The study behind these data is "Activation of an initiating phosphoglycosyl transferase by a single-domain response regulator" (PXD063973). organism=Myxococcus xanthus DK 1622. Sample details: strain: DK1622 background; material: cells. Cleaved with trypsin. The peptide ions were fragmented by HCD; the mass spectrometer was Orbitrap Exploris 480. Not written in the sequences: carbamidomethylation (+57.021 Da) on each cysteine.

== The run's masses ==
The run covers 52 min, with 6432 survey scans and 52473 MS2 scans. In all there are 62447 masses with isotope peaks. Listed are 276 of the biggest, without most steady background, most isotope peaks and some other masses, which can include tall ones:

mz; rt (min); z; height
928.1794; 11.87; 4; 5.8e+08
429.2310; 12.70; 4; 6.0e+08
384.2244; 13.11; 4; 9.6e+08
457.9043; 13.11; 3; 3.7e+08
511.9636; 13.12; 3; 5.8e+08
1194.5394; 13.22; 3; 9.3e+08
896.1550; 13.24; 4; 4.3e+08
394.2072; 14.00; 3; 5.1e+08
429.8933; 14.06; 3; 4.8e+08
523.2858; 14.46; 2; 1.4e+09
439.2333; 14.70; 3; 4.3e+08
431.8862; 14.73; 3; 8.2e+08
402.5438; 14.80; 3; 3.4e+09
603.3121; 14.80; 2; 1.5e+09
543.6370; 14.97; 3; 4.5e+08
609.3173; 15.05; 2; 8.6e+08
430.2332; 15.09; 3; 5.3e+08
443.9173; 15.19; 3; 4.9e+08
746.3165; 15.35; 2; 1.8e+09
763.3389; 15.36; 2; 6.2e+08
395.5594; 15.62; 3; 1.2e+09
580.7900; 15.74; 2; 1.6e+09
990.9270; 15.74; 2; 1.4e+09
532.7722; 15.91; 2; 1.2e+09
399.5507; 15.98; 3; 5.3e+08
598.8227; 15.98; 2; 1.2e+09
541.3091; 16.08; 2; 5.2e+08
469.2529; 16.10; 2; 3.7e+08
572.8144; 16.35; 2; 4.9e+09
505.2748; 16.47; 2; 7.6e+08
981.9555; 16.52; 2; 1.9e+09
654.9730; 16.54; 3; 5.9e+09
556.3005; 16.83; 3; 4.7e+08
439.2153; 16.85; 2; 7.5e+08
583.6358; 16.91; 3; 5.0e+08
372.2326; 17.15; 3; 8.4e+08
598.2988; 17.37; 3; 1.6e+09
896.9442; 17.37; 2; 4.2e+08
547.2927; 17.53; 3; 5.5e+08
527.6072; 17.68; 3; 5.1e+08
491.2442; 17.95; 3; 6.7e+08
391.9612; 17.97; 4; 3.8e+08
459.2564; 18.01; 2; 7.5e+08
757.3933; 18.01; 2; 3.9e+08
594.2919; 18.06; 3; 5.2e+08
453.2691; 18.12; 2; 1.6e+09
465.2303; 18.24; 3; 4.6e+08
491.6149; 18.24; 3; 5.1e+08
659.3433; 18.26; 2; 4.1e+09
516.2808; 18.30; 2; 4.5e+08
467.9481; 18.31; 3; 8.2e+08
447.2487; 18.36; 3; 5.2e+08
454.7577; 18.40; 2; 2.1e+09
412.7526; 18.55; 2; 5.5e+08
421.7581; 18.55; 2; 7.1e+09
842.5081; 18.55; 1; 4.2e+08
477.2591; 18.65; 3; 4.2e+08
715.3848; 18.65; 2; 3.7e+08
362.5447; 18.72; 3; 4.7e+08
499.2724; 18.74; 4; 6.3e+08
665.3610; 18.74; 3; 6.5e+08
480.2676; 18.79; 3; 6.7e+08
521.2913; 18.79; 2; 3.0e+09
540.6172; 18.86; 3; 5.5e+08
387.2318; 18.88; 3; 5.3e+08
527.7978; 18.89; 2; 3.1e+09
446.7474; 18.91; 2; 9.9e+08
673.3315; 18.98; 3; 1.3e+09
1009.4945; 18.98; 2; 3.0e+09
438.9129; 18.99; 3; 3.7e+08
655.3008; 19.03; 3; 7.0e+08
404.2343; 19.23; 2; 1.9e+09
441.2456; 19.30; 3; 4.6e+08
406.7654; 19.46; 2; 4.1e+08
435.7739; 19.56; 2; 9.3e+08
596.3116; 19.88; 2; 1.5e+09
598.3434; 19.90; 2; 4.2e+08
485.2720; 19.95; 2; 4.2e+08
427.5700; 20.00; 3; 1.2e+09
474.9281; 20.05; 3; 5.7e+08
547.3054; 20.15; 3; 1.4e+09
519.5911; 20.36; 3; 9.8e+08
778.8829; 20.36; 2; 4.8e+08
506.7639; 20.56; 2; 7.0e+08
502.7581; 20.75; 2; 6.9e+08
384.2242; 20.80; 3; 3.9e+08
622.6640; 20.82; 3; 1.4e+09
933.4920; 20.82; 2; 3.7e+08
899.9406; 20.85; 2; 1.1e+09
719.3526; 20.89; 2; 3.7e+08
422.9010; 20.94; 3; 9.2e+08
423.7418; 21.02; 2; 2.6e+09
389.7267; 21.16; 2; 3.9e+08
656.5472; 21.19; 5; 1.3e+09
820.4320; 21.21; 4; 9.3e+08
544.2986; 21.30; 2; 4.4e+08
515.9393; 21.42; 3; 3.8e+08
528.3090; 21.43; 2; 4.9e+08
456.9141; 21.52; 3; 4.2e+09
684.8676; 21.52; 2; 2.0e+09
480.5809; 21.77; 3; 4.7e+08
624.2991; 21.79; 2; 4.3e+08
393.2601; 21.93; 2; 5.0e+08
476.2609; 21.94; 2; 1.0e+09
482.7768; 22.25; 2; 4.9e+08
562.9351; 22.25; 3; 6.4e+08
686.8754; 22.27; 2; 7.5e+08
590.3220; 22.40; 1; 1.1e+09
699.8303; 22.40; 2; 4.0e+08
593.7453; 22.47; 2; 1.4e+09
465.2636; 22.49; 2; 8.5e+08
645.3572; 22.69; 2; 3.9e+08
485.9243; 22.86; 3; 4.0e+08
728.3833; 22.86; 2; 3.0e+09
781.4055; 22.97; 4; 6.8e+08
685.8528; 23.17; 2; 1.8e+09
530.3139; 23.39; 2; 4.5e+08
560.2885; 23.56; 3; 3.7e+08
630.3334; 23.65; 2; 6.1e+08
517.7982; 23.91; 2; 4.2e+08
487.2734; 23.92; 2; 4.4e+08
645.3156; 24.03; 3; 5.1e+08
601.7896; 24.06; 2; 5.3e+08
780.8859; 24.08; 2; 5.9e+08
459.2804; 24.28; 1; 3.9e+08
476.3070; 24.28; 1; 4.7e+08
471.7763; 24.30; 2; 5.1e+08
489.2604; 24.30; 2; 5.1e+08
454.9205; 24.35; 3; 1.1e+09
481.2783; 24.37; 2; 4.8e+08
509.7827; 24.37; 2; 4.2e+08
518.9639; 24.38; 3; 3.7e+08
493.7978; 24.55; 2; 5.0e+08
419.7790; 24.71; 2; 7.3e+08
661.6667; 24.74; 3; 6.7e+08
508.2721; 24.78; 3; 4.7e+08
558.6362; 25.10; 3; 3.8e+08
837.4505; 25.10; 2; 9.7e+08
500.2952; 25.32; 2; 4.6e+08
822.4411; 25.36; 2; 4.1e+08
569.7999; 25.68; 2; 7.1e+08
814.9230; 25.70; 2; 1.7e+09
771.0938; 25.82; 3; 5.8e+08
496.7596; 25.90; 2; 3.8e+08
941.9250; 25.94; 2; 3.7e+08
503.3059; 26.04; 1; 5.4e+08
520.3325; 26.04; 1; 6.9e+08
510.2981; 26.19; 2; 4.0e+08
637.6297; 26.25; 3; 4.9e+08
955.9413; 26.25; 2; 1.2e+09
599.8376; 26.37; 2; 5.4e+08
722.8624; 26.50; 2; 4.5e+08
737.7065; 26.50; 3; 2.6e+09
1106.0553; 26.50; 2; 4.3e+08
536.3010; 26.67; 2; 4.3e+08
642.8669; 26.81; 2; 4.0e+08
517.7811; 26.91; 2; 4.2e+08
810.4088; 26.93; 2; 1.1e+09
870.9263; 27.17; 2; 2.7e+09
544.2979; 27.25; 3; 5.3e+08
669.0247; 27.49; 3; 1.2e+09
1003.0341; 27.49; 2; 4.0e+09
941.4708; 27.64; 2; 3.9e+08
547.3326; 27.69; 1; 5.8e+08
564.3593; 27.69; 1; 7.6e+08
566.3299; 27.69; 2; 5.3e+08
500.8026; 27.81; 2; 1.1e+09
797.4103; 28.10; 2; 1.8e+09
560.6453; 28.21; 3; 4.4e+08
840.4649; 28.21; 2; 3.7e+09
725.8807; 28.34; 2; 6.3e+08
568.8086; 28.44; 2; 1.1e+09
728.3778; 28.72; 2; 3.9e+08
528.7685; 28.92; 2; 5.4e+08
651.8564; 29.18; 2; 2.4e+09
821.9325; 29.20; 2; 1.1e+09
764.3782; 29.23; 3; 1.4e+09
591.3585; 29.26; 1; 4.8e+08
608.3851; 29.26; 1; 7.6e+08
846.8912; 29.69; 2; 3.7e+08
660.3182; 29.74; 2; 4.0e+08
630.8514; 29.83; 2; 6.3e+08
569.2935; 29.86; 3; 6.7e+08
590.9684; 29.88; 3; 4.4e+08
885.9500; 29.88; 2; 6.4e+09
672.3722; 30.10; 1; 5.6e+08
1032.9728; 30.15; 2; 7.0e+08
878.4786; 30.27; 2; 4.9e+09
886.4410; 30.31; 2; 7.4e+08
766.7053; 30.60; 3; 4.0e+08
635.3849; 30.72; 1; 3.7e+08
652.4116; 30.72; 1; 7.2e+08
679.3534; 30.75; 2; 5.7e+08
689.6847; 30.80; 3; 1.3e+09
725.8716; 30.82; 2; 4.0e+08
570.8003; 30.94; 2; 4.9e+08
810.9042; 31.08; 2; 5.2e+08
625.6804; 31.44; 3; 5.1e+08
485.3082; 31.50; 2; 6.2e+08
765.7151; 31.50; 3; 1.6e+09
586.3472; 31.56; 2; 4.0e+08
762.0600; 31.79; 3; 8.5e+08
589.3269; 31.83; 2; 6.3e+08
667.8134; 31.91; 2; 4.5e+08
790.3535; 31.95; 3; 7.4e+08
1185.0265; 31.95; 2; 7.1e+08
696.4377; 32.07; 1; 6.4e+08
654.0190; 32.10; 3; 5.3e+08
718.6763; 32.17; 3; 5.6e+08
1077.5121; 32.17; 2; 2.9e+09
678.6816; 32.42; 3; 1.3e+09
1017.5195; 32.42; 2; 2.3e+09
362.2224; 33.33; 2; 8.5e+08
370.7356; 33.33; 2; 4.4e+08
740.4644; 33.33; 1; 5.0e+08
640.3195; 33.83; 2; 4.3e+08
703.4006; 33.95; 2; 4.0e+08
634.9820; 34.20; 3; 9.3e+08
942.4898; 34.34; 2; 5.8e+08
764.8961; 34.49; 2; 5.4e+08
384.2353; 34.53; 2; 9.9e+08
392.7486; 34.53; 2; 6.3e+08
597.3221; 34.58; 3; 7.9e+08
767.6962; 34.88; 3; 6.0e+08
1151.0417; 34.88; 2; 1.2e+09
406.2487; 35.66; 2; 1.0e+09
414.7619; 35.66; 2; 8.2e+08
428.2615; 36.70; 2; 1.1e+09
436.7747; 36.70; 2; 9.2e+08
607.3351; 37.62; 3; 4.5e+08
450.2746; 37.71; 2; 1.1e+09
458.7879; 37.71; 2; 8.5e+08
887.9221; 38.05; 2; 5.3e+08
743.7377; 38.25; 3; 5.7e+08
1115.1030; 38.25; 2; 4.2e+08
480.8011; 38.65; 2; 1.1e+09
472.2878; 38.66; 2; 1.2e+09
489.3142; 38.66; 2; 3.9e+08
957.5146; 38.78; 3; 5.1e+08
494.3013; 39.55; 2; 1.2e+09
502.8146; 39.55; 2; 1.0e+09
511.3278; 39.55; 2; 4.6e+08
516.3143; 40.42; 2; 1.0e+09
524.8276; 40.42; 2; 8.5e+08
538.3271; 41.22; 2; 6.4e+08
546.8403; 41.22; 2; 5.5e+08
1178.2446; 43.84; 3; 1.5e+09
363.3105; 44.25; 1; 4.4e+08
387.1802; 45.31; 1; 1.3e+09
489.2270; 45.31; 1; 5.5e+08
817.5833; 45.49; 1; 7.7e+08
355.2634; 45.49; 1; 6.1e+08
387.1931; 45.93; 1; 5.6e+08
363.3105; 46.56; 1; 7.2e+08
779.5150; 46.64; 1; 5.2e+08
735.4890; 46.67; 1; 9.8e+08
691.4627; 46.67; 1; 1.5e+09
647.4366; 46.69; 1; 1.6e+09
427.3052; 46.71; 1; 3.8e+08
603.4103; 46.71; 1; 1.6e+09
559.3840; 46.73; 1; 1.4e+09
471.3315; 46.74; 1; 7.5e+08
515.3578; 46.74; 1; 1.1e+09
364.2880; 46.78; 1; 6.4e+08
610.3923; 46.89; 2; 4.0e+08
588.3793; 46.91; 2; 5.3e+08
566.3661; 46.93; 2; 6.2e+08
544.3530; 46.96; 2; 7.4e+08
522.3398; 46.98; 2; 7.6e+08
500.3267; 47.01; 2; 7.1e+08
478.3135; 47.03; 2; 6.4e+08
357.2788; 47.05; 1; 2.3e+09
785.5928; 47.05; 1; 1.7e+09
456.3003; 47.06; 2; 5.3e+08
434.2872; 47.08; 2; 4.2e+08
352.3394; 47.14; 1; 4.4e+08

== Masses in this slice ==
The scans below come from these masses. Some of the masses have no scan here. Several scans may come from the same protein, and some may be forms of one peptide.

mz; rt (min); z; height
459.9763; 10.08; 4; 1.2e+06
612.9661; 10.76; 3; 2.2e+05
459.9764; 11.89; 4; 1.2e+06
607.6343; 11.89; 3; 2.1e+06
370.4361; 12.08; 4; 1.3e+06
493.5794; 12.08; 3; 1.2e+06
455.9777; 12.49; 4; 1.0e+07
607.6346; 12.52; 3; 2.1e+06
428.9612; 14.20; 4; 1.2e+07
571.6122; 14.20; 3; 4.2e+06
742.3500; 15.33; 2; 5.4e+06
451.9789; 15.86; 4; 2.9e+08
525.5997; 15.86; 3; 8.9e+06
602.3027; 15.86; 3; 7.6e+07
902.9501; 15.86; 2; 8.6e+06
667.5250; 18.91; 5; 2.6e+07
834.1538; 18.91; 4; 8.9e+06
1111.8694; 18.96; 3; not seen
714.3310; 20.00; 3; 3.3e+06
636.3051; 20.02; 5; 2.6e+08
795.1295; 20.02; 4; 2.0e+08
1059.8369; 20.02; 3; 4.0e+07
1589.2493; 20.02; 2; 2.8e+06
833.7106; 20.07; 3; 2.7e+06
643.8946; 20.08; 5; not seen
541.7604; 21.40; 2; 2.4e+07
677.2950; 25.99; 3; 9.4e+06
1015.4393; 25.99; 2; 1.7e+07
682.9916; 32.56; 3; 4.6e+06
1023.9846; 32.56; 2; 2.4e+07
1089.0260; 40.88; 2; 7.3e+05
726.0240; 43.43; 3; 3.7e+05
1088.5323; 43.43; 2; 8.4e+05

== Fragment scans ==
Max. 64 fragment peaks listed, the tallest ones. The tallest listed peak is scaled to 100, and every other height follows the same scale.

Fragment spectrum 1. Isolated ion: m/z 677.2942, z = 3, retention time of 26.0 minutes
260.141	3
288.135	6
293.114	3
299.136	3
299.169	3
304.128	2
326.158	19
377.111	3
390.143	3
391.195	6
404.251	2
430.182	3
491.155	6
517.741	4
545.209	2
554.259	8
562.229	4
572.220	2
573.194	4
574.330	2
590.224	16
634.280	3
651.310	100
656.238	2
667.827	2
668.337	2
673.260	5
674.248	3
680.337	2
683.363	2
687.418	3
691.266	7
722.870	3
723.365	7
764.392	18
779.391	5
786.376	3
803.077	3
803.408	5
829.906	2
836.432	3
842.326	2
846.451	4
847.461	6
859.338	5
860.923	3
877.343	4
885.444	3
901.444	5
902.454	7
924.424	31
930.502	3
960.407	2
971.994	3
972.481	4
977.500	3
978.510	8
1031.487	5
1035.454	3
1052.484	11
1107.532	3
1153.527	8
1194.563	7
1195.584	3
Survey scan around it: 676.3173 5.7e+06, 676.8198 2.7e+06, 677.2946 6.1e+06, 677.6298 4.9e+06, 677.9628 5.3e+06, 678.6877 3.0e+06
Possible sequences:
1) SCENVTWTQCLPYTDR (near certain)
Peak annotations: {"651.310": "y5+", "924.424": "y7+", "326.158": "y5++", "764.392": "y6+", "590.224": "b5+", "1052.484": "y8+", "1153.527": "y9+", "554.259": "y4+", "691.266": "b6+", "288.135": "int. TW", "491.155": "b4+", "391.195": "y3+", "673.260": "b6-H2O+", "859.338": "b7-H2O+", "877.343": "b7+", "517.741": "y8-H2O++", "562.229": "a5+", "573.194": "b5-NH3+", "1035.454": "y8-NH3+", "377.111": "b3+", "260.141": "int. TW-CO", "674.248": "b6-NH3+", "634.280": "y5-NH3+", "390.143": "int. TQC", "572.220": "b5-H2O+"}

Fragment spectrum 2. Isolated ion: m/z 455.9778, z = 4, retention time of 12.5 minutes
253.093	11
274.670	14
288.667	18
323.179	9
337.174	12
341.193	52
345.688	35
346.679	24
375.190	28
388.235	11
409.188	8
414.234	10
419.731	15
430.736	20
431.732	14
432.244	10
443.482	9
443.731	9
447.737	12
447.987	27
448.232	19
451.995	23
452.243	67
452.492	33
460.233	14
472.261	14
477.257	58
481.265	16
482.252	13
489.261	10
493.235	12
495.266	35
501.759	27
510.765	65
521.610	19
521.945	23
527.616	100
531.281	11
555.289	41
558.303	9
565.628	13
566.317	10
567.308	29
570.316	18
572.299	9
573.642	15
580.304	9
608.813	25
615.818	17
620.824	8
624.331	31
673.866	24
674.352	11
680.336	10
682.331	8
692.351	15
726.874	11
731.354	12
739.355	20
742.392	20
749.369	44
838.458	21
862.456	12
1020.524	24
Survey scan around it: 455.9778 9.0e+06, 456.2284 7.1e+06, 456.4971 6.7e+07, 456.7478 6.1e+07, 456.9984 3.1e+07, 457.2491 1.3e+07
Possible sequences:
1) MVINM[Oxidation]GPSHPATHGTVR (very likely)
Peak annotations: {"608.813": "y12++", "838.458": "y8+", "739.355": "y14++", "419.731": "y8++", "493.235": "y14+++", "580.304": "y11++", "682.331": "y13++"}
Likely co-fragmented peptide: NKPHVNIGTIGHVDHGK, charge 4, m/z 456.50; its peaks: y3+ 341.193, b4+ 477.257, y5+ 555.289, y6+ 692.351, y7+ 749.369, y8+ 862.456, y10+ 1020.524

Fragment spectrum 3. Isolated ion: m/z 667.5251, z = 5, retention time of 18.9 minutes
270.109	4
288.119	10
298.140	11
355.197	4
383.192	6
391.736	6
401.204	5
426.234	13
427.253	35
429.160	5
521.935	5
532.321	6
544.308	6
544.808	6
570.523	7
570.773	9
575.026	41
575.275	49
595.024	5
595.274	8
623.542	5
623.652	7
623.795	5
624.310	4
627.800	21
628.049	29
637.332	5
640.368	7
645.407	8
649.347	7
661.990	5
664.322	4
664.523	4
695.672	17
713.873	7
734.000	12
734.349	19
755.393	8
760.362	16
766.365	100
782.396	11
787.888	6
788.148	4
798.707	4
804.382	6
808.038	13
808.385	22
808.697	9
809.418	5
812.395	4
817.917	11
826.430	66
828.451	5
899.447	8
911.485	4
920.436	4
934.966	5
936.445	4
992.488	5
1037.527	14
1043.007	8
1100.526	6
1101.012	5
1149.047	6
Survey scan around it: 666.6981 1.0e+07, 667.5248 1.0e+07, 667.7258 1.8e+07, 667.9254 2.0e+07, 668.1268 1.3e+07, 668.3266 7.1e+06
Possible sequences:
1) ADTLKPEAPNPDTDAYAHESELDAHLQTKR (near certain)
Peak annotations: {"766.365": "y20+++", "826.430": "b8+", "427.253": "y7++", "695.672": "y18+++", "1037.527": "b10+", "426.234": "int. KPEA", "817.917": "y14++", "782.396": "y13++", "298.140": "int. PEA", "288.119": "b3+", "1043.007": "y18++", "645.407": "y5+", "899.447": "y15++", "755.393": "b7+", "649.347": "y11++", "623.652": "y16+++", "713.873": "y12++", "391.736": "y6++", "532.321": "y4+", "383.192": "b4-H2O+", "804.382": "y21+++", "1100.526": "y19++", "1149.047": "y20++", "401.204": "b4+", "992.488": "y17++", "429.160": "int. PDTD", "934.966": "y16++", "661.990": "y17+++", "521.935": "y13+++", "270.109": "b3-H2O+", "355.197": "int. KPE"}

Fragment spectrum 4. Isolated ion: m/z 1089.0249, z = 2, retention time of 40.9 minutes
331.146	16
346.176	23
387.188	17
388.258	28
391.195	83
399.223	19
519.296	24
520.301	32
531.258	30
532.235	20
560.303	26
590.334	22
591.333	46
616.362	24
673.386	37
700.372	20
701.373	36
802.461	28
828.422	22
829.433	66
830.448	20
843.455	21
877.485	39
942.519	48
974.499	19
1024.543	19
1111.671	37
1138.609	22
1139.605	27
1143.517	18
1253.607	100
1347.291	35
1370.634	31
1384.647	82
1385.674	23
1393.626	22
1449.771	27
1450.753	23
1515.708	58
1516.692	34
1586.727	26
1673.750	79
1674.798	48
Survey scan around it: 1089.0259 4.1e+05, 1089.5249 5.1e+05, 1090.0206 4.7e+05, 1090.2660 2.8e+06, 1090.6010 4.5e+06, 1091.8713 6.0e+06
Possible sequences:
1) LNYLSAMMNN[Deamidated]FGFLNAVEK (toss-up)
2) LNYLSAMMN[Deamidated]NFGFLNAVEK (toss-up)
Localization is not certain.
Peak annotations (best match): {"1253.607": "y11+", "391.195": "b3+", "1384.647": "y12+", "1673.750": "y15+", "1515.708": "y13+", "877.485": "y8+", "673.386": "y6+", "1586.727": "y14+", "560.303": "y5+", "1024.543": "y9+"}

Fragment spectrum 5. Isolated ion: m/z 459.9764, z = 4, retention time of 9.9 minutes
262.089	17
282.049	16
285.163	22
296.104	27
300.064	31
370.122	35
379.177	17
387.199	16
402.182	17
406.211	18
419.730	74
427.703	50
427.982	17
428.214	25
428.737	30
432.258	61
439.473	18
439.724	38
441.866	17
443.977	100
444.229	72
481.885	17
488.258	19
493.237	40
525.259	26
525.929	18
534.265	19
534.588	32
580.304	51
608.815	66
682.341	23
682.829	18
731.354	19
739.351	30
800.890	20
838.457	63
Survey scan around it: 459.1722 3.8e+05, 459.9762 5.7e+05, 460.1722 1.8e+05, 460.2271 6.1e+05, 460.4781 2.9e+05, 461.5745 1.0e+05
Compared with scan 2, this peptide measures about 15.99 Da heavier. Shared peaks include scan 2's y8+, y8++, y11++, y12++, y13++, y14++ and y14+++.
Possible sequences:
1) M[Oxidation]VINM[Oxidation]GPSHPATHGTVR (near certain)
Peak annotations: {"443.977": "parent-CH4SO++++", "419.730": "y8++", "444.229": "parent-CH4SO++++ isotope", "608.815": "y12++", "838.457": "y8+", "432.258": "y4+", "580.304": "y11++", "493.237": "y14+++", "739.351": "y14++", "682.341": "y13++", "285.163": "y5++", "488.258": "y9++", "406.211": "y12+++", "387.199": "y11+++"}

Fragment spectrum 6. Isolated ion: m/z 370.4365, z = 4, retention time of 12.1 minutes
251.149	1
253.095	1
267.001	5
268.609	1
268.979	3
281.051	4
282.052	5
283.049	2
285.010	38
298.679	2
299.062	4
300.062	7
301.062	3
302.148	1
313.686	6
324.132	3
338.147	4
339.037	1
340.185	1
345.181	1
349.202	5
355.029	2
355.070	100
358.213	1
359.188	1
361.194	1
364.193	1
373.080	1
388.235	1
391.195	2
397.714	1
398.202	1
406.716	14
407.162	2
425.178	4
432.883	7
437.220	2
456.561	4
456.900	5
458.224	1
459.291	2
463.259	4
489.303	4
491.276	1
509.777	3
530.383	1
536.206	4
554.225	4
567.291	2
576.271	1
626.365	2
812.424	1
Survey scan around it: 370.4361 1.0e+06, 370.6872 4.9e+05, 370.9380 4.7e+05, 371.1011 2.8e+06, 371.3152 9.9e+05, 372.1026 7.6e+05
Possible sequences:
1) AHESELDAHLQTK (near certain)
Peak annotations: {"406.716": "y7++", "313.686": "y5++", "349.202": "y6++", "338.147": "b3+", "554.225": "b5+", "463.259": "y8++", "536.206": "b5-H2O+", "489.303": "y4+", "425.178": "b4+", "324.132": "int. DAH", "626.365": "y5+", "407.162": "b4-H2O+", "397.714": "y7-H2O++", "359.188": "y3-NH3+", "812.424": "y7+", "358.213": "y3-H2O+", "268.609": "b5-H2O++", "398.202": "y7-NH3++"}

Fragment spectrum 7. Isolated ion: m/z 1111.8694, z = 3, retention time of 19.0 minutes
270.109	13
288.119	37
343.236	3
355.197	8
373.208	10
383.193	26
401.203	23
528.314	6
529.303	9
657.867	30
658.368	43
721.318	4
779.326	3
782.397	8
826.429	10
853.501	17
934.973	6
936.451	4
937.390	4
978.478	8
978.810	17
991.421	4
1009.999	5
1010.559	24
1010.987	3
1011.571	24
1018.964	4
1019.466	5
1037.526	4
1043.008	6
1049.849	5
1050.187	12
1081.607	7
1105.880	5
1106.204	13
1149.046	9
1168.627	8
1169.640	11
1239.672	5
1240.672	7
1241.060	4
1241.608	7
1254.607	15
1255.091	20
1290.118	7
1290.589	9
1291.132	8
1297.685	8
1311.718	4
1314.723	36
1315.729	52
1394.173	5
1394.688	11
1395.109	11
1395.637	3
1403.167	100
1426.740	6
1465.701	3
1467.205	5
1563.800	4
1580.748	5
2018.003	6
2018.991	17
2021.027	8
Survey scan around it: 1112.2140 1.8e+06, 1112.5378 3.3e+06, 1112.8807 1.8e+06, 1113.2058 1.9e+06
Same neutral mass as scan 3, in a different charge state and at about the same time. The peaks in common include scan 3's b3+, b4+, b8+, b10+, y13++, y16++, y18++ and y20++.
Possible sequences:
1) ADTLKPEAPNPDTDAYAHESELDAHLQTKR (very likely)
Peak annotations: {"1403.167": "y25++", "288.119": "b3+", "383.193": "b4-H2O+", "401.203": "b4+", "853.501": "y7+", "1254.607": "y22++", "1106.204": "parent-NH3+++", "270.109": "b3-H2O+", "1050.187": "y28+++ isotope", "826.429": "b8+", "373.208": "a4+", "529.303": "b5+", "1149.046": "y20++", "1297.685": "y11+", "355.197": "int. KPE", "782.397": "y13++", "1290.118": "y23++", "1081.607": "y9+", "1043.008": "y18++", "934.973": "y16++", "1426.740": "y12+", "1105.880": "parent-H2O+++", "1019.466": "b19++ isotope", "1467.205": "y26++", "1394.173": "y25-H2O++", "1049.849": "y28+++", "1563.800": "y13+", "1241.060": "b23++", "1037.526": "b10+", "1018.964": "b19++", "343.236": "int. TLK", "1465.701": "b14+"}

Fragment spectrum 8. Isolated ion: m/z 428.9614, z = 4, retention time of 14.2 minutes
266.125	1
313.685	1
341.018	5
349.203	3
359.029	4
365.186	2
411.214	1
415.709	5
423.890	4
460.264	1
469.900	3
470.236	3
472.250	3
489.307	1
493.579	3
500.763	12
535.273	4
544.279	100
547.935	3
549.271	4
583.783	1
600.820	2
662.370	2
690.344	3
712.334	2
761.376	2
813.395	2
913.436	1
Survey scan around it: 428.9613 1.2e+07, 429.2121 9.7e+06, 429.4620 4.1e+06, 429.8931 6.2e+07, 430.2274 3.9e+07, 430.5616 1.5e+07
Relative to scan 6, this peptide measures about 234.10 Da heavier. Shared peaks include that scan's y4+, y5++ and y6++.
Possible sequences:
1) AYAHESELDAHLQTK (very likely)
Peak annotations: {"470.236": "y12+++ isotope", "469.900": "y12+++", "547.935": "y14+++", "349.203": "y6++", "493.579": "y13+++", "489.307": "y4+", "313.685": "y5++"}

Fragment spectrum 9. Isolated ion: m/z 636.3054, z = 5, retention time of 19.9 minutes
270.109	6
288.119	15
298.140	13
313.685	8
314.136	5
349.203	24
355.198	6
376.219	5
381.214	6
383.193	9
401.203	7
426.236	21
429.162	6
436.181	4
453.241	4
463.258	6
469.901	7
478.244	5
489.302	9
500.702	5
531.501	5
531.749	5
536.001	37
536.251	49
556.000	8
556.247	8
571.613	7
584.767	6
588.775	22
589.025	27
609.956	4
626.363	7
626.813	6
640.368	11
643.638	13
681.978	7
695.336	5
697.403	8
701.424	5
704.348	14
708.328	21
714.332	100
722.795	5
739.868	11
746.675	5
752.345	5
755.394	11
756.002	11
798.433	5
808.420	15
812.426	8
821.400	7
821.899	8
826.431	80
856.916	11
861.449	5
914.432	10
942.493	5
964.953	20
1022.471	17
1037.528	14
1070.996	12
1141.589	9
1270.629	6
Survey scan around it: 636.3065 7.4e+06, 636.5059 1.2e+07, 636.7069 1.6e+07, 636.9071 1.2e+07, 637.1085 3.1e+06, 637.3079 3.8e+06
Relative to scan 7, this peptide measures about 156.10 Da lighter. Recurring here: that scan's b3+, b4+, b8+ and b10+. Moved by the same mass, divided by the ion's charge: that scan's y7+ to 697.403 (y6+ here), y11+ to 1141.589 (y10+ here), y12+ to 1270.629 (y11+ here), y13++ to 704.348 (y12++ here), y16++ to 856.916 (y15++ here).
Possible sequences:
1) ADTLKPEAPNPDTDAYAHESELDAHLQTK (near certain)
Peak annotations: {"714.332": "y19+++", "826.431": "b8+", "349.203": "y6++", "426.236": "int. KPEA", "964.953": "y17++", "1022.471": "y18++", "288.119": "b3+", "808.420": "b8-H2O+", "704.348": "y12++", "1037.528": "b10+", "643.638": "y17+++", "298.140": "int. PEA", "1070.996": "y19++", "755.394": "b7+", "856.916": "y15++", "739.868": "y13++", "914.432": "y16++", "489.302": "y4+", "1141.589": "y10+", "383.193": "b4-H2O+", "812.426": "y7+", "821.899": "y14++ isotope", "697.403": "y6+", "313.685": "y5++", "401.203": "b4+", "821.400": "y14++", "681.978": "y18+++", "571.613": "y15+++", "469.901": "y12+++", "429.162": "int. PDTD", "270.109": "b3-H2O+", "355.198": "int. KPE", "463.258": "y8++", "1270.629": "y11+", "626.813": "y11-H2O++", "376.219": "y3+", "314.136": "int. PDT", "798.433": "a8+", "752.345": "y20+++", "695.336": "y12-H2O++", "609.956": "y16+++", "453.241": "b9-H2O++"}

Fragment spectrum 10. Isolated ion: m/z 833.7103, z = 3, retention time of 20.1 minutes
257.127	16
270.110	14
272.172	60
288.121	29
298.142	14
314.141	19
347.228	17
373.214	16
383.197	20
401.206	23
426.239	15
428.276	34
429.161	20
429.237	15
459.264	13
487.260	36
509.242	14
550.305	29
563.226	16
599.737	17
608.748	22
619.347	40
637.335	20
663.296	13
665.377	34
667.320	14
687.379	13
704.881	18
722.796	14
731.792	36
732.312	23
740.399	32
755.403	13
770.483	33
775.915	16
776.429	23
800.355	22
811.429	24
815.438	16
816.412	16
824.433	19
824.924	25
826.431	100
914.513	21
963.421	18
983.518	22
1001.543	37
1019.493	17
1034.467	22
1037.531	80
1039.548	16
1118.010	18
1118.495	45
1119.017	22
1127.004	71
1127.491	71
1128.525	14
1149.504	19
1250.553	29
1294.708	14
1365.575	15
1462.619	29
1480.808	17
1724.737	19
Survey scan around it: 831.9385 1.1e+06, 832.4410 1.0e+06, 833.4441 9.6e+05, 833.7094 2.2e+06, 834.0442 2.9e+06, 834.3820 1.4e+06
Against scan 9, the neutral mass is about 678.38 Da lighter. Recurring here: that scan's b3+, b4+, b7+, b8+ and b10+. Shifted by that mass, divided by the ion's charge: scan 9's y19++ to 731.792 (y13++ here).
Possible sequences:
1) ADTLKPEAPNPDTDAYAHESELD (very likely)
Peak annotations: {"826.431": "b8+", "1037.531": "b10+", "1127.004": "b21++", "1118.495": "b21-NH3++", "731.792": "y13++", "1462.619": "y13+", "288.121": "b3+", "401.206": "b4+", "1034.467": "y9+", "800.355": "y7+", "383.197": "b4-H2O+", "429.161": "int. PDTD", "963.421": "y8+", "1118.010": "b21-H2O++", "373.214": "a4+", "426.239": "int. KPEA", "1365.575": "y12+", "722.796": "y13-H2O++", "667.320": "b13-NH3++", "509.242": "int. PEAPN", "298.142": "int. PEA", "270.110": "b3-H2O+", "755.403": "b7+"}

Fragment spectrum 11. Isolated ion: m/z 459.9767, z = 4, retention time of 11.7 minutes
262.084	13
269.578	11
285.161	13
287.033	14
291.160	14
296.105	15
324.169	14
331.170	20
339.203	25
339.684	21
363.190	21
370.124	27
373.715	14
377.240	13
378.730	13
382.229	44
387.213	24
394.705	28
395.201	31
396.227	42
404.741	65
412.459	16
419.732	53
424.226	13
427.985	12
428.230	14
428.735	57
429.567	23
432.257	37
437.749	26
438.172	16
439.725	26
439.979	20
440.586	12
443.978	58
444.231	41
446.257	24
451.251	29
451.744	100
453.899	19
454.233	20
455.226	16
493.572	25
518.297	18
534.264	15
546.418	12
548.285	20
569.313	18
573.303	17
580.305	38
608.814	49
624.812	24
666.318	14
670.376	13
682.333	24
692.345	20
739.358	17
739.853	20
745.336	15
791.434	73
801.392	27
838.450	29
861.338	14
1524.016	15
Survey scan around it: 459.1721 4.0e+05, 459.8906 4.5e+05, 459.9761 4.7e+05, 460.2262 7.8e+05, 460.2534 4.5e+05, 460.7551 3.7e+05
The same precursor as scan 5, but 2 min later. The peaks in common include scan 5's y4+, y5++, y8+, y8++, y11++, y12++, y13++ and y14++.
Possible sequences:
1) M[Oxidation]VINM[Oxidation]GPSHPATHGTVR (near certain)
Peak annotations: {"443.978": "parent-CH4SO++++", "419.732": "y8++", "608.814": "y12++", "444.231": "parent-CH4SO++++ isotope", "580.305": "y11++", "432.257": "y4+", "838.450": "y8+", "682.333": "y13++", "569.313": "y5+", "739.358": "y14++", "455.226": "y13+++", "670.376": "y6+", "285.161": "y5++"}

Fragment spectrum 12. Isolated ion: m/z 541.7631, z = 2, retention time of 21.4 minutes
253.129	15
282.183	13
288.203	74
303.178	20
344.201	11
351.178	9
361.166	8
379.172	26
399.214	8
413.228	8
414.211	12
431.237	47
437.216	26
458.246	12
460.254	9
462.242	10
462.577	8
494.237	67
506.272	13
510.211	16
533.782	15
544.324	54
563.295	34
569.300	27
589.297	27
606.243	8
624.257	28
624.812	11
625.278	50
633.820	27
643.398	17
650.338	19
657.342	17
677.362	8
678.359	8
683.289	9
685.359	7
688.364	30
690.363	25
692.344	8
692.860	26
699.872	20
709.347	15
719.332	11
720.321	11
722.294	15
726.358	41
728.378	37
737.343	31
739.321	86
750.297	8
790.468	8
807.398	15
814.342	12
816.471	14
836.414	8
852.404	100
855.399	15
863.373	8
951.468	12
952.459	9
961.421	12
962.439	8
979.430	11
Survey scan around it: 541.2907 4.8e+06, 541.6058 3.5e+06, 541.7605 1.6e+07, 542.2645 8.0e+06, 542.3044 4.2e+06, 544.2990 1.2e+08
Possible sequences:
1) MVINMGPSHP (very likely)
Peak annotations: {"852.404": "y8+", "739.321": "y7+", "494.237": "y5+", "625.278": "y6+", "437.216": "y4+", "379.172": "int. GPSH", "722.294": "y7-NH3+", "253.129": "y2+", "951.468": "y9+", "458.246": "b4+", "344.201": "b3+"}

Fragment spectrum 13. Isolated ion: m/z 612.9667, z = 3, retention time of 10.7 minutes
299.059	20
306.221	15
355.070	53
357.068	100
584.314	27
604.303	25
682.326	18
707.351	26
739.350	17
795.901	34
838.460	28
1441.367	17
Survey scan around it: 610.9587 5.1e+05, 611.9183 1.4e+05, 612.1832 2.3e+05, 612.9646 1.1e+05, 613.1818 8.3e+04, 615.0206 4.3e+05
The same neutral mass as scan 11, at another charge. Shared peaks include scan 11's y8+, y13++ and y14++.
Possible sequences:
1) M[Oxidation]VINM[Oxidation]GPSHPATHGTVR (very likely)
Peak annotations: {"795.901": "y15++", "838.460": "y8+", "707.351": "y14-CH4SO++", "682.326": "y13++", "739.350": "y14++"}

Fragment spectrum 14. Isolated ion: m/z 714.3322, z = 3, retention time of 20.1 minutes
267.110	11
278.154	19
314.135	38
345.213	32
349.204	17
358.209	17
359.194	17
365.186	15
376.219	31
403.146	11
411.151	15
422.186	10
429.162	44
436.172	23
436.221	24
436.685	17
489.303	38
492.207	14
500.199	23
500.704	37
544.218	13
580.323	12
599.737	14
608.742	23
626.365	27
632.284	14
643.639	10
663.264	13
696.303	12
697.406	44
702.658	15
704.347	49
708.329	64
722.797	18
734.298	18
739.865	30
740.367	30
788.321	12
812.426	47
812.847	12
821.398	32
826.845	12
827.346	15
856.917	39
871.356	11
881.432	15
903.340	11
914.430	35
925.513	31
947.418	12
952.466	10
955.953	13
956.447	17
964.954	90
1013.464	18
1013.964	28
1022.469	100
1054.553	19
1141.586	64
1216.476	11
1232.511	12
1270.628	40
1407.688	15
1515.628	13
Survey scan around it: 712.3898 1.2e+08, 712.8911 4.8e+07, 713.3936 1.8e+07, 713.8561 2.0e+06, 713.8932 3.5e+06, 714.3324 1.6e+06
Against scan 6, this peptide measures about 662.26 Da heavier. Shared peaks include that scan's y4+, y5+, y6++ and y7+. Moved by the same mass: that scan's b5+ to 1216.476 (b11+ here).
Possible sequences:
1) PDTDAYAHESELDAHLQTK (near certain)
Peak annotations: {"1022.469": "y18++", "964.954": "y17++", "708.329": "parent-H2O+++", "1141.586": "y10+", "704.347": "y12++", "812.426": "y7+", "697.406": "y6+", "429.162": "b4+", "1270.628": "y11+", "856.917": "y15++", "314.135": "b3+", "489.303": "y4+", "500.704": "b9++", "914.430": "y16++", "821.398": "y14++", "925.513": "y8+", "376.219": "y3+", "740.367": "y13++ isotope", "739.865": "y13++", "1013.964": "y18-H2O++ isotope", "626.365": "y5+", "500.199": "b5+", "608.742": "b11++", "1054.553": "y9+", "1013.464": "y18-H2O++", "734.298": "b7+", "722.797": "b13++", "359.194": "y3-NH3+", "358.209": "y3-H2O+", "956.447": "y17-NH3++", "349.204": "y6++", "1407.688": "y12+", "827.346": "b15++ isotope", "411.151": "b4-H2O+", "599.737": "b11-H2O++", "544.218": "b10++", "1515.628": "b14+", "663.264": "b6+", "955.953": "y17-H2O++", "947.418": "b17++", "826.845": "b15++", "267.110": "int. HE", "403.146": "int. DTDA", "871.356": "b8+", "1216.476": "b11+", "643.639": "y17+++"}

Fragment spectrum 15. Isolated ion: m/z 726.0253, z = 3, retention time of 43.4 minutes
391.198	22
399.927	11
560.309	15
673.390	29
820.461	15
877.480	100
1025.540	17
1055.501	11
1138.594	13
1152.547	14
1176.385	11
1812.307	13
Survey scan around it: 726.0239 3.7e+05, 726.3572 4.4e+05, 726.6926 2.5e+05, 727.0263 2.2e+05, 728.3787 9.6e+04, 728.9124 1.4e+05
Possible sequences:
1) LNYLSAMMNNFGFLNAVEK (very likely)
Peak annotations: {"877.480": "y8+", "673.390": "y6+", "391.198": "b3+", "560.309": "y5+", "820.461": "y7+", "1138.594": "y10+"}

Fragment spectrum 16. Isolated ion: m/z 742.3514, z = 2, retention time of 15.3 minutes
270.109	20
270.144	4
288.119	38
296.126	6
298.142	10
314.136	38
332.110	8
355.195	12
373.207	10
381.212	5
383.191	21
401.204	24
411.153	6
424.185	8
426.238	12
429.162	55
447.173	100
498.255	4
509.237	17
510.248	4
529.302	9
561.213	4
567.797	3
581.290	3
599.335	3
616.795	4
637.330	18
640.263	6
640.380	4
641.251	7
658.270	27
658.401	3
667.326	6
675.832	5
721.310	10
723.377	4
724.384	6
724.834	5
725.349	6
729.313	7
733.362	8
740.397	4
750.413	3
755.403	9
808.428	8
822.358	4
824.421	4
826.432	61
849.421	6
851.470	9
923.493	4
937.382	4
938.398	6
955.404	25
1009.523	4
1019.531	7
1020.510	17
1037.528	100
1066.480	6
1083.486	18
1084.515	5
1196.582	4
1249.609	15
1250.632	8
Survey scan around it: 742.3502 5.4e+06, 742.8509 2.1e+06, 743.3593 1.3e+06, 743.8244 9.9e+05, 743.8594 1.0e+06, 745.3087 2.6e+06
Against scan 10, this peptide measures about 1015.42 Da lighter. Shared peaks include that scan's b3+, b4+, b8+ and b10+.
Possible sequences:
1) ADTLKPEAPNPDTD (near certain)
Peak annotations: {"447.173": "y4+", "1037.528": "b10+", "826.432": "b8+", "429.162": "y4-H2O+", "314.136": "int. PDT", "288.119": "b3+", "658.270": "y6+", "955.404": "y9+", "401.204": "b4+", "383.191": "b4-H2O+", "270.109": "b3-H2O+", "509.237": "int. PEAPN", "1020.510": "b10-NH3+", "1249.609": "b12+", "426.238": "int. KPEA", "355.195": "int. KPE", "298.142": "int. PEA", "373.207": "a4+", "529.302": "b5+", "424.185": "int. PNPD", "808.428": "b8-H2O+", "332.110": "y3-H2O+", "729.313": "y7+", "1066.480": "y10-NH3+", "296.126": "int. PDT-H2O", "640.263": "y6-H2O+", "675.832": "b13++", "616.795": "b12-NH3++", "1196.582": "y11+", "561.213": "y5+", "923.493": "b9+", "567.797": "b11++"}

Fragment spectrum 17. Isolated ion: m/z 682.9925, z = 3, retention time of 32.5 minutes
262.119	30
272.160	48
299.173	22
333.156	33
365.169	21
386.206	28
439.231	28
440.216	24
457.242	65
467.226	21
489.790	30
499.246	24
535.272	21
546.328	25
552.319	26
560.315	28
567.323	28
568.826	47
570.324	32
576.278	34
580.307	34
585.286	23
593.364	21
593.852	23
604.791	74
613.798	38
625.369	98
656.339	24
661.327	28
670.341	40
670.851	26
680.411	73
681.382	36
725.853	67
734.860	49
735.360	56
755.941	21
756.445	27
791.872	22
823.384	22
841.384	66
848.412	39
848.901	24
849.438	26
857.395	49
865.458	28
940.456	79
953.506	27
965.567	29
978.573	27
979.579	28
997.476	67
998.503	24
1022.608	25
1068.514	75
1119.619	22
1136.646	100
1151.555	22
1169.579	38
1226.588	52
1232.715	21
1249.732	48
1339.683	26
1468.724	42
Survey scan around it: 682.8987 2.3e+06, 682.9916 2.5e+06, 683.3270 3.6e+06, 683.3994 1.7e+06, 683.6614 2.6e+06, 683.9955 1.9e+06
Possible sequences:
1) LTDHLTCVGATGLEMGGFAP (near certain)
Peak annotations: {"940.456": "b8+", "1068.514": "b10+", "604.791": "b12-H2O++", "997.476": "b9+", "725.853": "b14-H2O++", "841.384": "b7+", "735.360": "b14++ isotope", "1226.588": "b12+", "857.395": "b17++", "734.860": "b14++", "272.160": "int. TGL", "1468.724": "b14+", "670.341": "b13++", "1169.579": "b11+", "613.798": "b12++", "576.278": "b11-H2O++", "580.307": "b5+", "333.156": "int. GGFA", "262.119": "int. GGF", "439.231": "a4+", "661.327": "b13-H2O++", "552.319": "a5+", "1339.683": "b13+", "499.246": "b9++", "585.286": "b11++", "823.384": "b7-H2O+", "1151.555": "b11-H2O+", "467.226": "b4+"}

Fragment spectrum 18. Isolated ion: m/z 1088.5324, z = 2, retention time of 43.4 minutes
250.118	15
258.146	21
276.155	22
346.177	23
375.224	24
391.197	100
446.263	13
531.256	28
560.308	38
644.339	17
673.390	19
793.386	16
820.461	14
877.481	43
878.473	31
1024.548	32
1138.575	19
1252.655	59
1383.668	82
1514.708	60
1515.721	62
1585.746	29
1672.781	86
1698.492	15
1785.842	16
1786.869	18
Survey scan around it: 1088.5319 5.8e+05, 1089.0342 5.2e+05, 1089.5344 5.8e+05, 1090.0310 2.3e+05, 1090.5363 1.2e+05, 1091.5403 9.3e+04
The same neutral mass as scan 15, in a different charge state and at about the same time. Shared peaks include that scan's b3+, y5+, y6+, y7+, y8+ and y10+.
Possible sequences:
1) LNYLSAMMNNFGFLNAVEK (near certain)
Peak annotations: {"391.197": "b3+", "1672.781": "y15+", "1383.668": "y12+", "1515.721": "y13+ isotope", "1514.708": "y13+", "1252.655": "y11+", "877.481": "y8+", "560.308": "y5+", "1024.548": "y9+", "1585.746": "y14+", "375.224": "y3+", "276.155": "y2+", "258.146": "y2-H2O+", "673.390": "y6+", "1138.575": "y10+", "644.339": "b6-H2O+", "793.386": "b7+", "1785.842": "y16+", "820.461": "y7+", "446.263": "y4+"}

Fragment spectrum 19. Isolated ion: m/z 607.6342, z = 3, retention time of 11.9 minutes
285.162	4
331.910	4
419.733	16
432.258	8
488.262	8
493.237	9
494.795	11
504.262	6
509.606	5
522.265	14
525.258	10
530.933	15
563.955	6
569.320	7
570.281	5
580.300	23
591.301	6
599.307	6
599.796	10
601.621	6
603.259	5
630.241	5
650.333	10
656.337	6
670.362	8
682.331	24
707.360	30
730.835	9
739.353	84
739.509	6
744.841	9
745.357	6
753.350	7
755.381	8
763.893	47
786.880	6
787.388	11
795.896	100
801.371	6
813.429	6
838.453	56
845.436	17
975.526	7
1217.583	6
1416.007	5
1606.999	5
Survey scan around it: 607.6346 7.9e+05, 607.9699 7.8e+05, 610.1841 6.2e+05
Same neutral mass as scan 2, at another charge. The peaks in common include that scan's y8+, y8++, y11++, y13++, y14++ and y14+++.
Possible sequences:
1) MVINM[Oxidation]GPSHPATHGTVR (near certain)
Peak annotations: {"795.896": "y15++", "739.353": "y14++", "838.453": "y8+", "763.893": "y15-CH4SO++", "682.331": "y13++", "580.300": "y11++", "845.436": "y16++", "419.733": "y8++", "530.933": "y15+++", "787.388": "y15-NH3++", "650.333": "y13-CH4SO++", "493.237": "y14+++", "730.835": "y14-NH3++", "488.262": "y9++", "670.362": "y6+", "432.258": "y4+", "569.320": "y5+", "975.526": "y9+", "601.621": "parent-H2O+++", "813.429": "y16-CH4SO++", "786.880": "y15-H2O++", "563.955": "y16+++", "285.162": "y5++"}

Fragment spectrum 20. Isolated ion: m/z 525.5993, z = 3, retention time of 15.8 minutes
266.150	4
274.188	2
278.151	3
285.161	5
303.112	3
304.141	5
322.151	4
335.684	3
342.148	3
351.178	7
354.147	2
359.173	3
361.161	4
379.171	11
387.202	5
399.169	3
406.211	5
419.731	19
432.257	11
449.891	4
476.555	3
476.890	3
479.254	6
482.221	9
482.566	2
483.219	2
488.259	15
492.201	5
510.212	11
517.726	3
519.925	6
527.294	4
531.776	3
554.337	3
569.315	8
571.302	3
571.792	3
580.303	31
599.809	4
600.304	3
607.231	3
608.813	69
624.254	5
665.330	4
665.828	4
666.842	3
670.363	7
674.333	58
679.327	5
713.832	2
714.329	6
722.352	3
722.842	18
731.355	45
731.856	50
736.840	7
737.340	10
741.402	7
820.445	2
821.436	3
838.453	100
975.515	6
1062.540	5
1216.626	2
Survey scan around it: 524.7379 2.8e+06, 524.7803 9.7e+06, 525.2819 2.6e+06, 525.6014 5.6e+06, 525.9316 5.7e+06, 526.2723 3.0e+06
Relative to scan 19, this peptide measures about 246.10 Da lighter. Shared peaks include that scan's y5+, y5++, y6+, y8+, y8++, y9+, y9++ and y11++.
Possible sequences:
1) INMGPSHPATHGTVR (near certain)
Peak annotations: {"838.453": "y8+", "608.813": "y12++", "674.333": "y13++", "731.856": "y14++ isotope", "731.355": "y14++", "580.303": "y11++", "419.731": "y8++", "722.842": "y14-NH3++", "488.259": "y9++", "432.257": "y4+", "379.171": "int. GPSH", "737.340": "b7+", "569.315": "y5+", "741.402": "y7+", "670.363": "y6+", "975.515": "y9+", "519.925": "parent-NH3+++", "479.254": "y9-H2O++", "285.161": "y5++", "406.211": "y12+++", "304.141": "int. PSH-H2O", "1062.540": "y10+", "322.151": "int. PSH", "665.828": "y13-NH3++", "449.891": "y13+++", "665.330": "y13-H2O++", "599.809": "y12-H2O++", "531.776": "y10++", "335.684": "y6++", "303.112": "int. NMG", "571.302": "y11-H2O++", "342.148": "b3-NH3+", "600.304": "y12-NH3++", "571.792": "y11-NH3++", "359.173": "b3+", "399.169": "b4-NH3+", "722.352": "y14-H2O++", "1216.626": "y12+", "274.188": "y2+", "820.445": "y8-H2O+"}

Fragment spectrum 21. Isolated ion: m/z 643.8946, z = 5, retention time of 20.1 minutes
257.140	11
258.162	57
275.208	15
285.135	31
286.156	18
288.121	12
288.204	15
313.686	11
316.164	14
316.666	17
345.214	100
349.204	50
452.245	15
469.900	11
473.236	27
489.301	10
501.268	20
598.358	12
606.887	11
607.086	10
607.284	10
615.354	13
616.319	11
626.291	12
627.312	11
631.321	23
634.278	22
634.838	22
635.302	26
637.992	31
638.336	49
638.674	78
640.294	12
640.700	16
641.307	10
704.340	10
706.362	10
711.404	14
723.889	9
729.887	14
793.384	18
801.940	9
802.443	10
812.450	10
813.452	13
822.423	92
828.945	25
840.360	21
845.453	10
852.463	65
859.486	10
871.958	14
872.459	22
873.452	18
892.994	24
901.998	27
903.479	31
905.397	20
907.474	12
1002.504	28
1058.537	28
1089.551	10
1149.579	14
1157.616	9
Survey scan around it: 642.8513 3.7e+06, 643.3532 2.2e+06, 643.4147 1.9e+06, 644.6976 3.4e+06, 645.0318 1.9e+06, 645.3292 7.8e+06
Possible sequences: none found

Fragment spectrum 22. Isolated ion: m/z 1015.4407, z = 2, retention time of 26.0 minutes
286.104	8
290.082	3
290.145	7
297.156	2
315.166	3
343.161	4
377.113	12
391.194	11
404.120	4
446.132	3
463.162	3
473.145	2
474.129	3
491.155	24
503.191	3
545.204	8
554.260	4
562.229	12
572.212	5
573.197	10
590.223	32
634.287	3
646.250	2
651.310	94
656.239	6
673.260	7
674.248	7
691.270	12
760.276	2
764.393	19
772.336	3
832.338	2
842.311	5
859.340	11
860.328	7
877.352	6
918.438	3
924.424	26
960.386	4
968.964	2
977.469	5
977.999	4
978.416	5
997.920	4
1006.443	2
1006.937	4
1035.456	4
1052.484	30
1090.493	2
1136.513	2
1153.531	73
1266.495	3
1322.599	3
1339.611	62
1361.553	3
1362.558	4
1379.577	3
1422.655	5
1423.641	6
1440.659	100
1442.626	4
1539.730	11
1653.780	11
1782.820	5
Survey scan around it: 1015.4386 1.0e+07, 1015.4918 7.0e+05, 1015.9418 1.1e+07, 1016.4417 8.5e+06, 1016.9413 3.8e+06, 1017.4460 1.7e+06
The same neutral mass as scan 1, at another charge and at about the same time. Shared peaks include scan 1's b7+, y3+, y4+, y5+, y6+, y7+, y8+ and y9+.
Possible sequences:
1) SCENVTWTQCLPYTDR (near certain)
Peak annotations: {"1440.659": "y11+", "651.310": "y5+", "1153.531": "y9+", "1339.611": "y10+", "590.223": "b5+", "1052.484": "y8+", "924.424": "y7+", "491.155": "b4+", "764.393": "y6+", "691.270": "b6+", "377.113": "b3+", "562.229": "a5+", "859.340": "b7-H2O+", "1539.730": "y12+", "391.194": "y3+", "1653.780": "y13+", "573.197": "b5-NH3+", "673.260": "b6-H2O+", "674.248": "b6-NH3+", "860.328": "b7-NH3+", "290.145": "y2+", "877.352": "b7+", "1423.641": "y11-NH3+", "572.212": "b5-H2O+", "1782.820": "y14+", "1422.655": "y11-H2O+", "960.386": "b8-H2O+", "554.260": "y4+", "1035.456": "y8-NH3+", "1006.937": "parent-NH3++", "343.161": "int. ENV", "1362.558": "b11-NH3+", "474.129": "b4-NH3+", "634.287": "y5-NH3+", "290.082": "int. CE", "1379.577": "b11+", "1266.495": "b10+", "463.162": "a4+", "1361.553": "b11-H2O+", "315.166": "int. NVT", "503.191": "int. CENV", "297.156": "int. NVT-H2O", "473.145": "b4-H2O+", "1006.443": "parent-H2O++", "1136.513": "y9-NH3+"}

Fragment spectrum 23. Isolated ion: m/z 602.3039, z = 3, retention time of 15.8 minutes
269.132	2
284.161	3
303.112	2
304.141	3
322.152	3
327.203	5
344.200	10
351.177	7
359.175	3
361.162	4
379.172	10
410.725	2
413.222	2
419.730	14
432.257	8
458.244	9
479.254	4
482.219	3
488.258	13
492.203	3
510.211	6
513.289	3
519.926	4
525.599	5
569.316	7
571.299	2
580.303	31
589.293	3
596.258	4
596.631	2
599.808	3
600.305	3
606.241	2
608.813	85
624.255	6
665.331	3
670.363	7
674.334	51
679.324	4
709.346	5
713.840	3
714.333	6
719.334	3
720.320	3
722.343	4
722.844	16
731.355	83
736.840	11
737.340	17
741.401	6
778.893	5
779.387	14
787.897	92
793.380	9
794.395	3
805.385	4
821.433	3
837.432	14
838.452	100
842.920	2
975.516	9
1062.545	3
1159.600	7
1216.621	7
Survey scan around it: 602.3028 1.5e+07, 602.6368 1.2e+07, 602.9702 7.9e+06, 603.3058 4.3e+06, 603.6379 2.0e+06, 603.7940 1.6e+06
Relative to scan 19, the neutral mass is about 15.99 Da lighter. Recurring here: scan 19's y4+, y5+, y6+, y8+, y8++, y9+, y9++ and y11++. Shifted by that mass, divided by the ion's charge: that scan's y13++ to 674.334, y14++ to 731.355, y15++ to 787.897, y15+++ to 525.599, y16++ to 837.432.
Possible sequences:
1) MVINMGPSHPATHGTVR (near certain)
Peak annotations: {"838.452": "y8+", "787.897": "y15++", "608.813": "y12++", "731.355": "y14++", "674.334": "y13++", "580.303": "y11++", "722.844": "y14-NH3++", "837.432": "y16++", "419.730": "y8++", "779.387": "y15-NH3++", "488.258": "y9++", "379.172": "int. GPSH", "344.200": "b3+", "975.516": "y9+", "458.244": "b4+", "432.257": "y4+", "670.363": "y6+", "1159.600": "y11+", "569.316": "y5+", "1216.621": "y12+", "741.401": "y7+", "778.893": "y15-H2O++", "525.599": "y15+++", "327.203": "int. VIN", "722.343": "y14-H2O++", "479.254": "y9-H2O++", "1062.545": "y10+", "821.433": "y8-NH3+", "322.152": "int. PSH", "359.175": "int. INM", "600.305": "y12-NH3++", "665.331": "y13-H2O++", "599.808": "y12-H2O++", "304.141": "int. PSH-H2O", "571.299": "y11-H2O++", "303.112": "int. NMG", "596.631": "parent-NH3+++", "410.725": "y8-H2O++"}

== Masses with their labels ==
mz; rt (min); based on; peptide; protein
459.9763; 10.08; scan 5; M[Oxidation]VINM[Oxidation]GPSHPATHGTVR; nuoD
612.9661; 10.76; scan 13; M[Oxidation]VINM[Oxidation]GPSHPATHGTVR; nuoD
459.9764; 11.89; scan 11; M[Oxidation]VINM[Oxidation]GPSHPATHGTVR; nuoD
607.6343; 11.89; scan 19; MVINM[Oxidation]GPSHPATHGTVR; nuoD
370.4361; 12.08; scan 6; AHESELDAHLQTK; nuoD
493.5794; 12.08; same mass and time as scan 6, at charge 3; AHESELDAHLQTK; nuoD
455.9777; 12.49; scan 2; MVINM[Oxidation]GPSHPATHGTVR; nuoD
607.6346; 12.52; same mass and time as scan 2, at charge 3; MVINM[Oxidation]GPSHPATHGTVR; nuoD
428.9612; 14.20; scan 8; AYAHESELDAHLQTK; nuoD
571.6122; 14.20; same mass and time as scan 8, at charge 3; AYAHESELDAHLQTK; nuoD
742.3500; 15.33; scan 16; ADTLKPEAPNPDTD; nuoD
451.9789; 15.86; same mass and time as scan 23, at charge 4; MVINMGPSHPATHGTVR; nuoD
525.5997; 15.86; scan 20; INMGPSHPATHGTVR; nuoD
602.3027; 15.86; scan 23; MVINMGPSHPATHGTVR; nuoD
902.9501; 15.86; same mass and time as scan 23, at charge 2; MVINMGPSHPATHGTVR; nuoD
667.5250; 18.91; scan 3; ADTLKPEAPNPDTDAYAHESELDAHLQTKR; nuoD
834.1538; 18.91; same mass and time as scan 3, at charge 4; ADTLKPEAPNPDTDAYAHESELDAHLQTKR; nuoD
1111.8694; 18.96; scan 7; ADTLKPEAPNPDTDAYAHESELDAHLQTKR; nuoD
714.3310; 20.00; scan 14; PDTDAYAHESELDAHLQTK; nuoD
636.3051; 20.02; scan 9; ADTLKPEAPNPDTDAYAHESELDAHLQTK; nuoD
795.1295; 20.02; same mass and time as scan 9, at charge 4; ADTLKPEAPNPDTDAYAHESELDAHLQTK; nuoD
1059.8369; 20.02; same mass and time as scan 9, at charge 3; ADTLKPEAPNPDTDAYAHESELDAHLQTK; nuoD
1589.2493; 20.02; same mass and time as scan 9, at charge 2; ADTLKPEAPNPDTDAYAHESELDAHLQTK; nuoD
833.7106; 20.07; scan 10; ADTLKPEAPNPDTDAYAHESELD; nuoD
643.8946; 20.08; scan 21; unlabelled; -
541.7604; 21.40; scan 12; MVINMGPSHP; nuoD
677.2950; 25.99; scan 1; SCENVTWTQCLPYTDR; nuoD
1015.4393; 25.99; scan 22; SCENVTWTQCLPYTDR; nuoD
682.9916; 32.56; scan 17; LTDHLTCVGATGLEMGGFAP; nuoD
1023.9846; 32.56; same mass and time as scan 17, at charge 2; LTDHLTCVGATGLEMGGFAP; nuoD
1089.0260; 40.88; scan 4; LNYLSAMMNN[Deamidated]FGFLNAVEK (site uncertain); nuoD
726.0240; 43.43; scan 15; LNYLSAMMNNFGFLNAVEK; nuoD
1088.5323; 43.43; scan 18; LNYLSAMMNNFGFLNAVEK; nuoD

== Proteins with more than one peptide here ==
- Scans 1, 2, 3, 4, 5, 6, 7, 8, 9, 10, 11, 12, 13, 14, 15, 16, 17, 18, 19, 20, 22 and 23: 13 peptides of NADH-quinone oxidoreductase subunit D (nuoD, Q1D8S7). These scans cover residues 2-48, 75-109 and 132-151 of its 415 residues.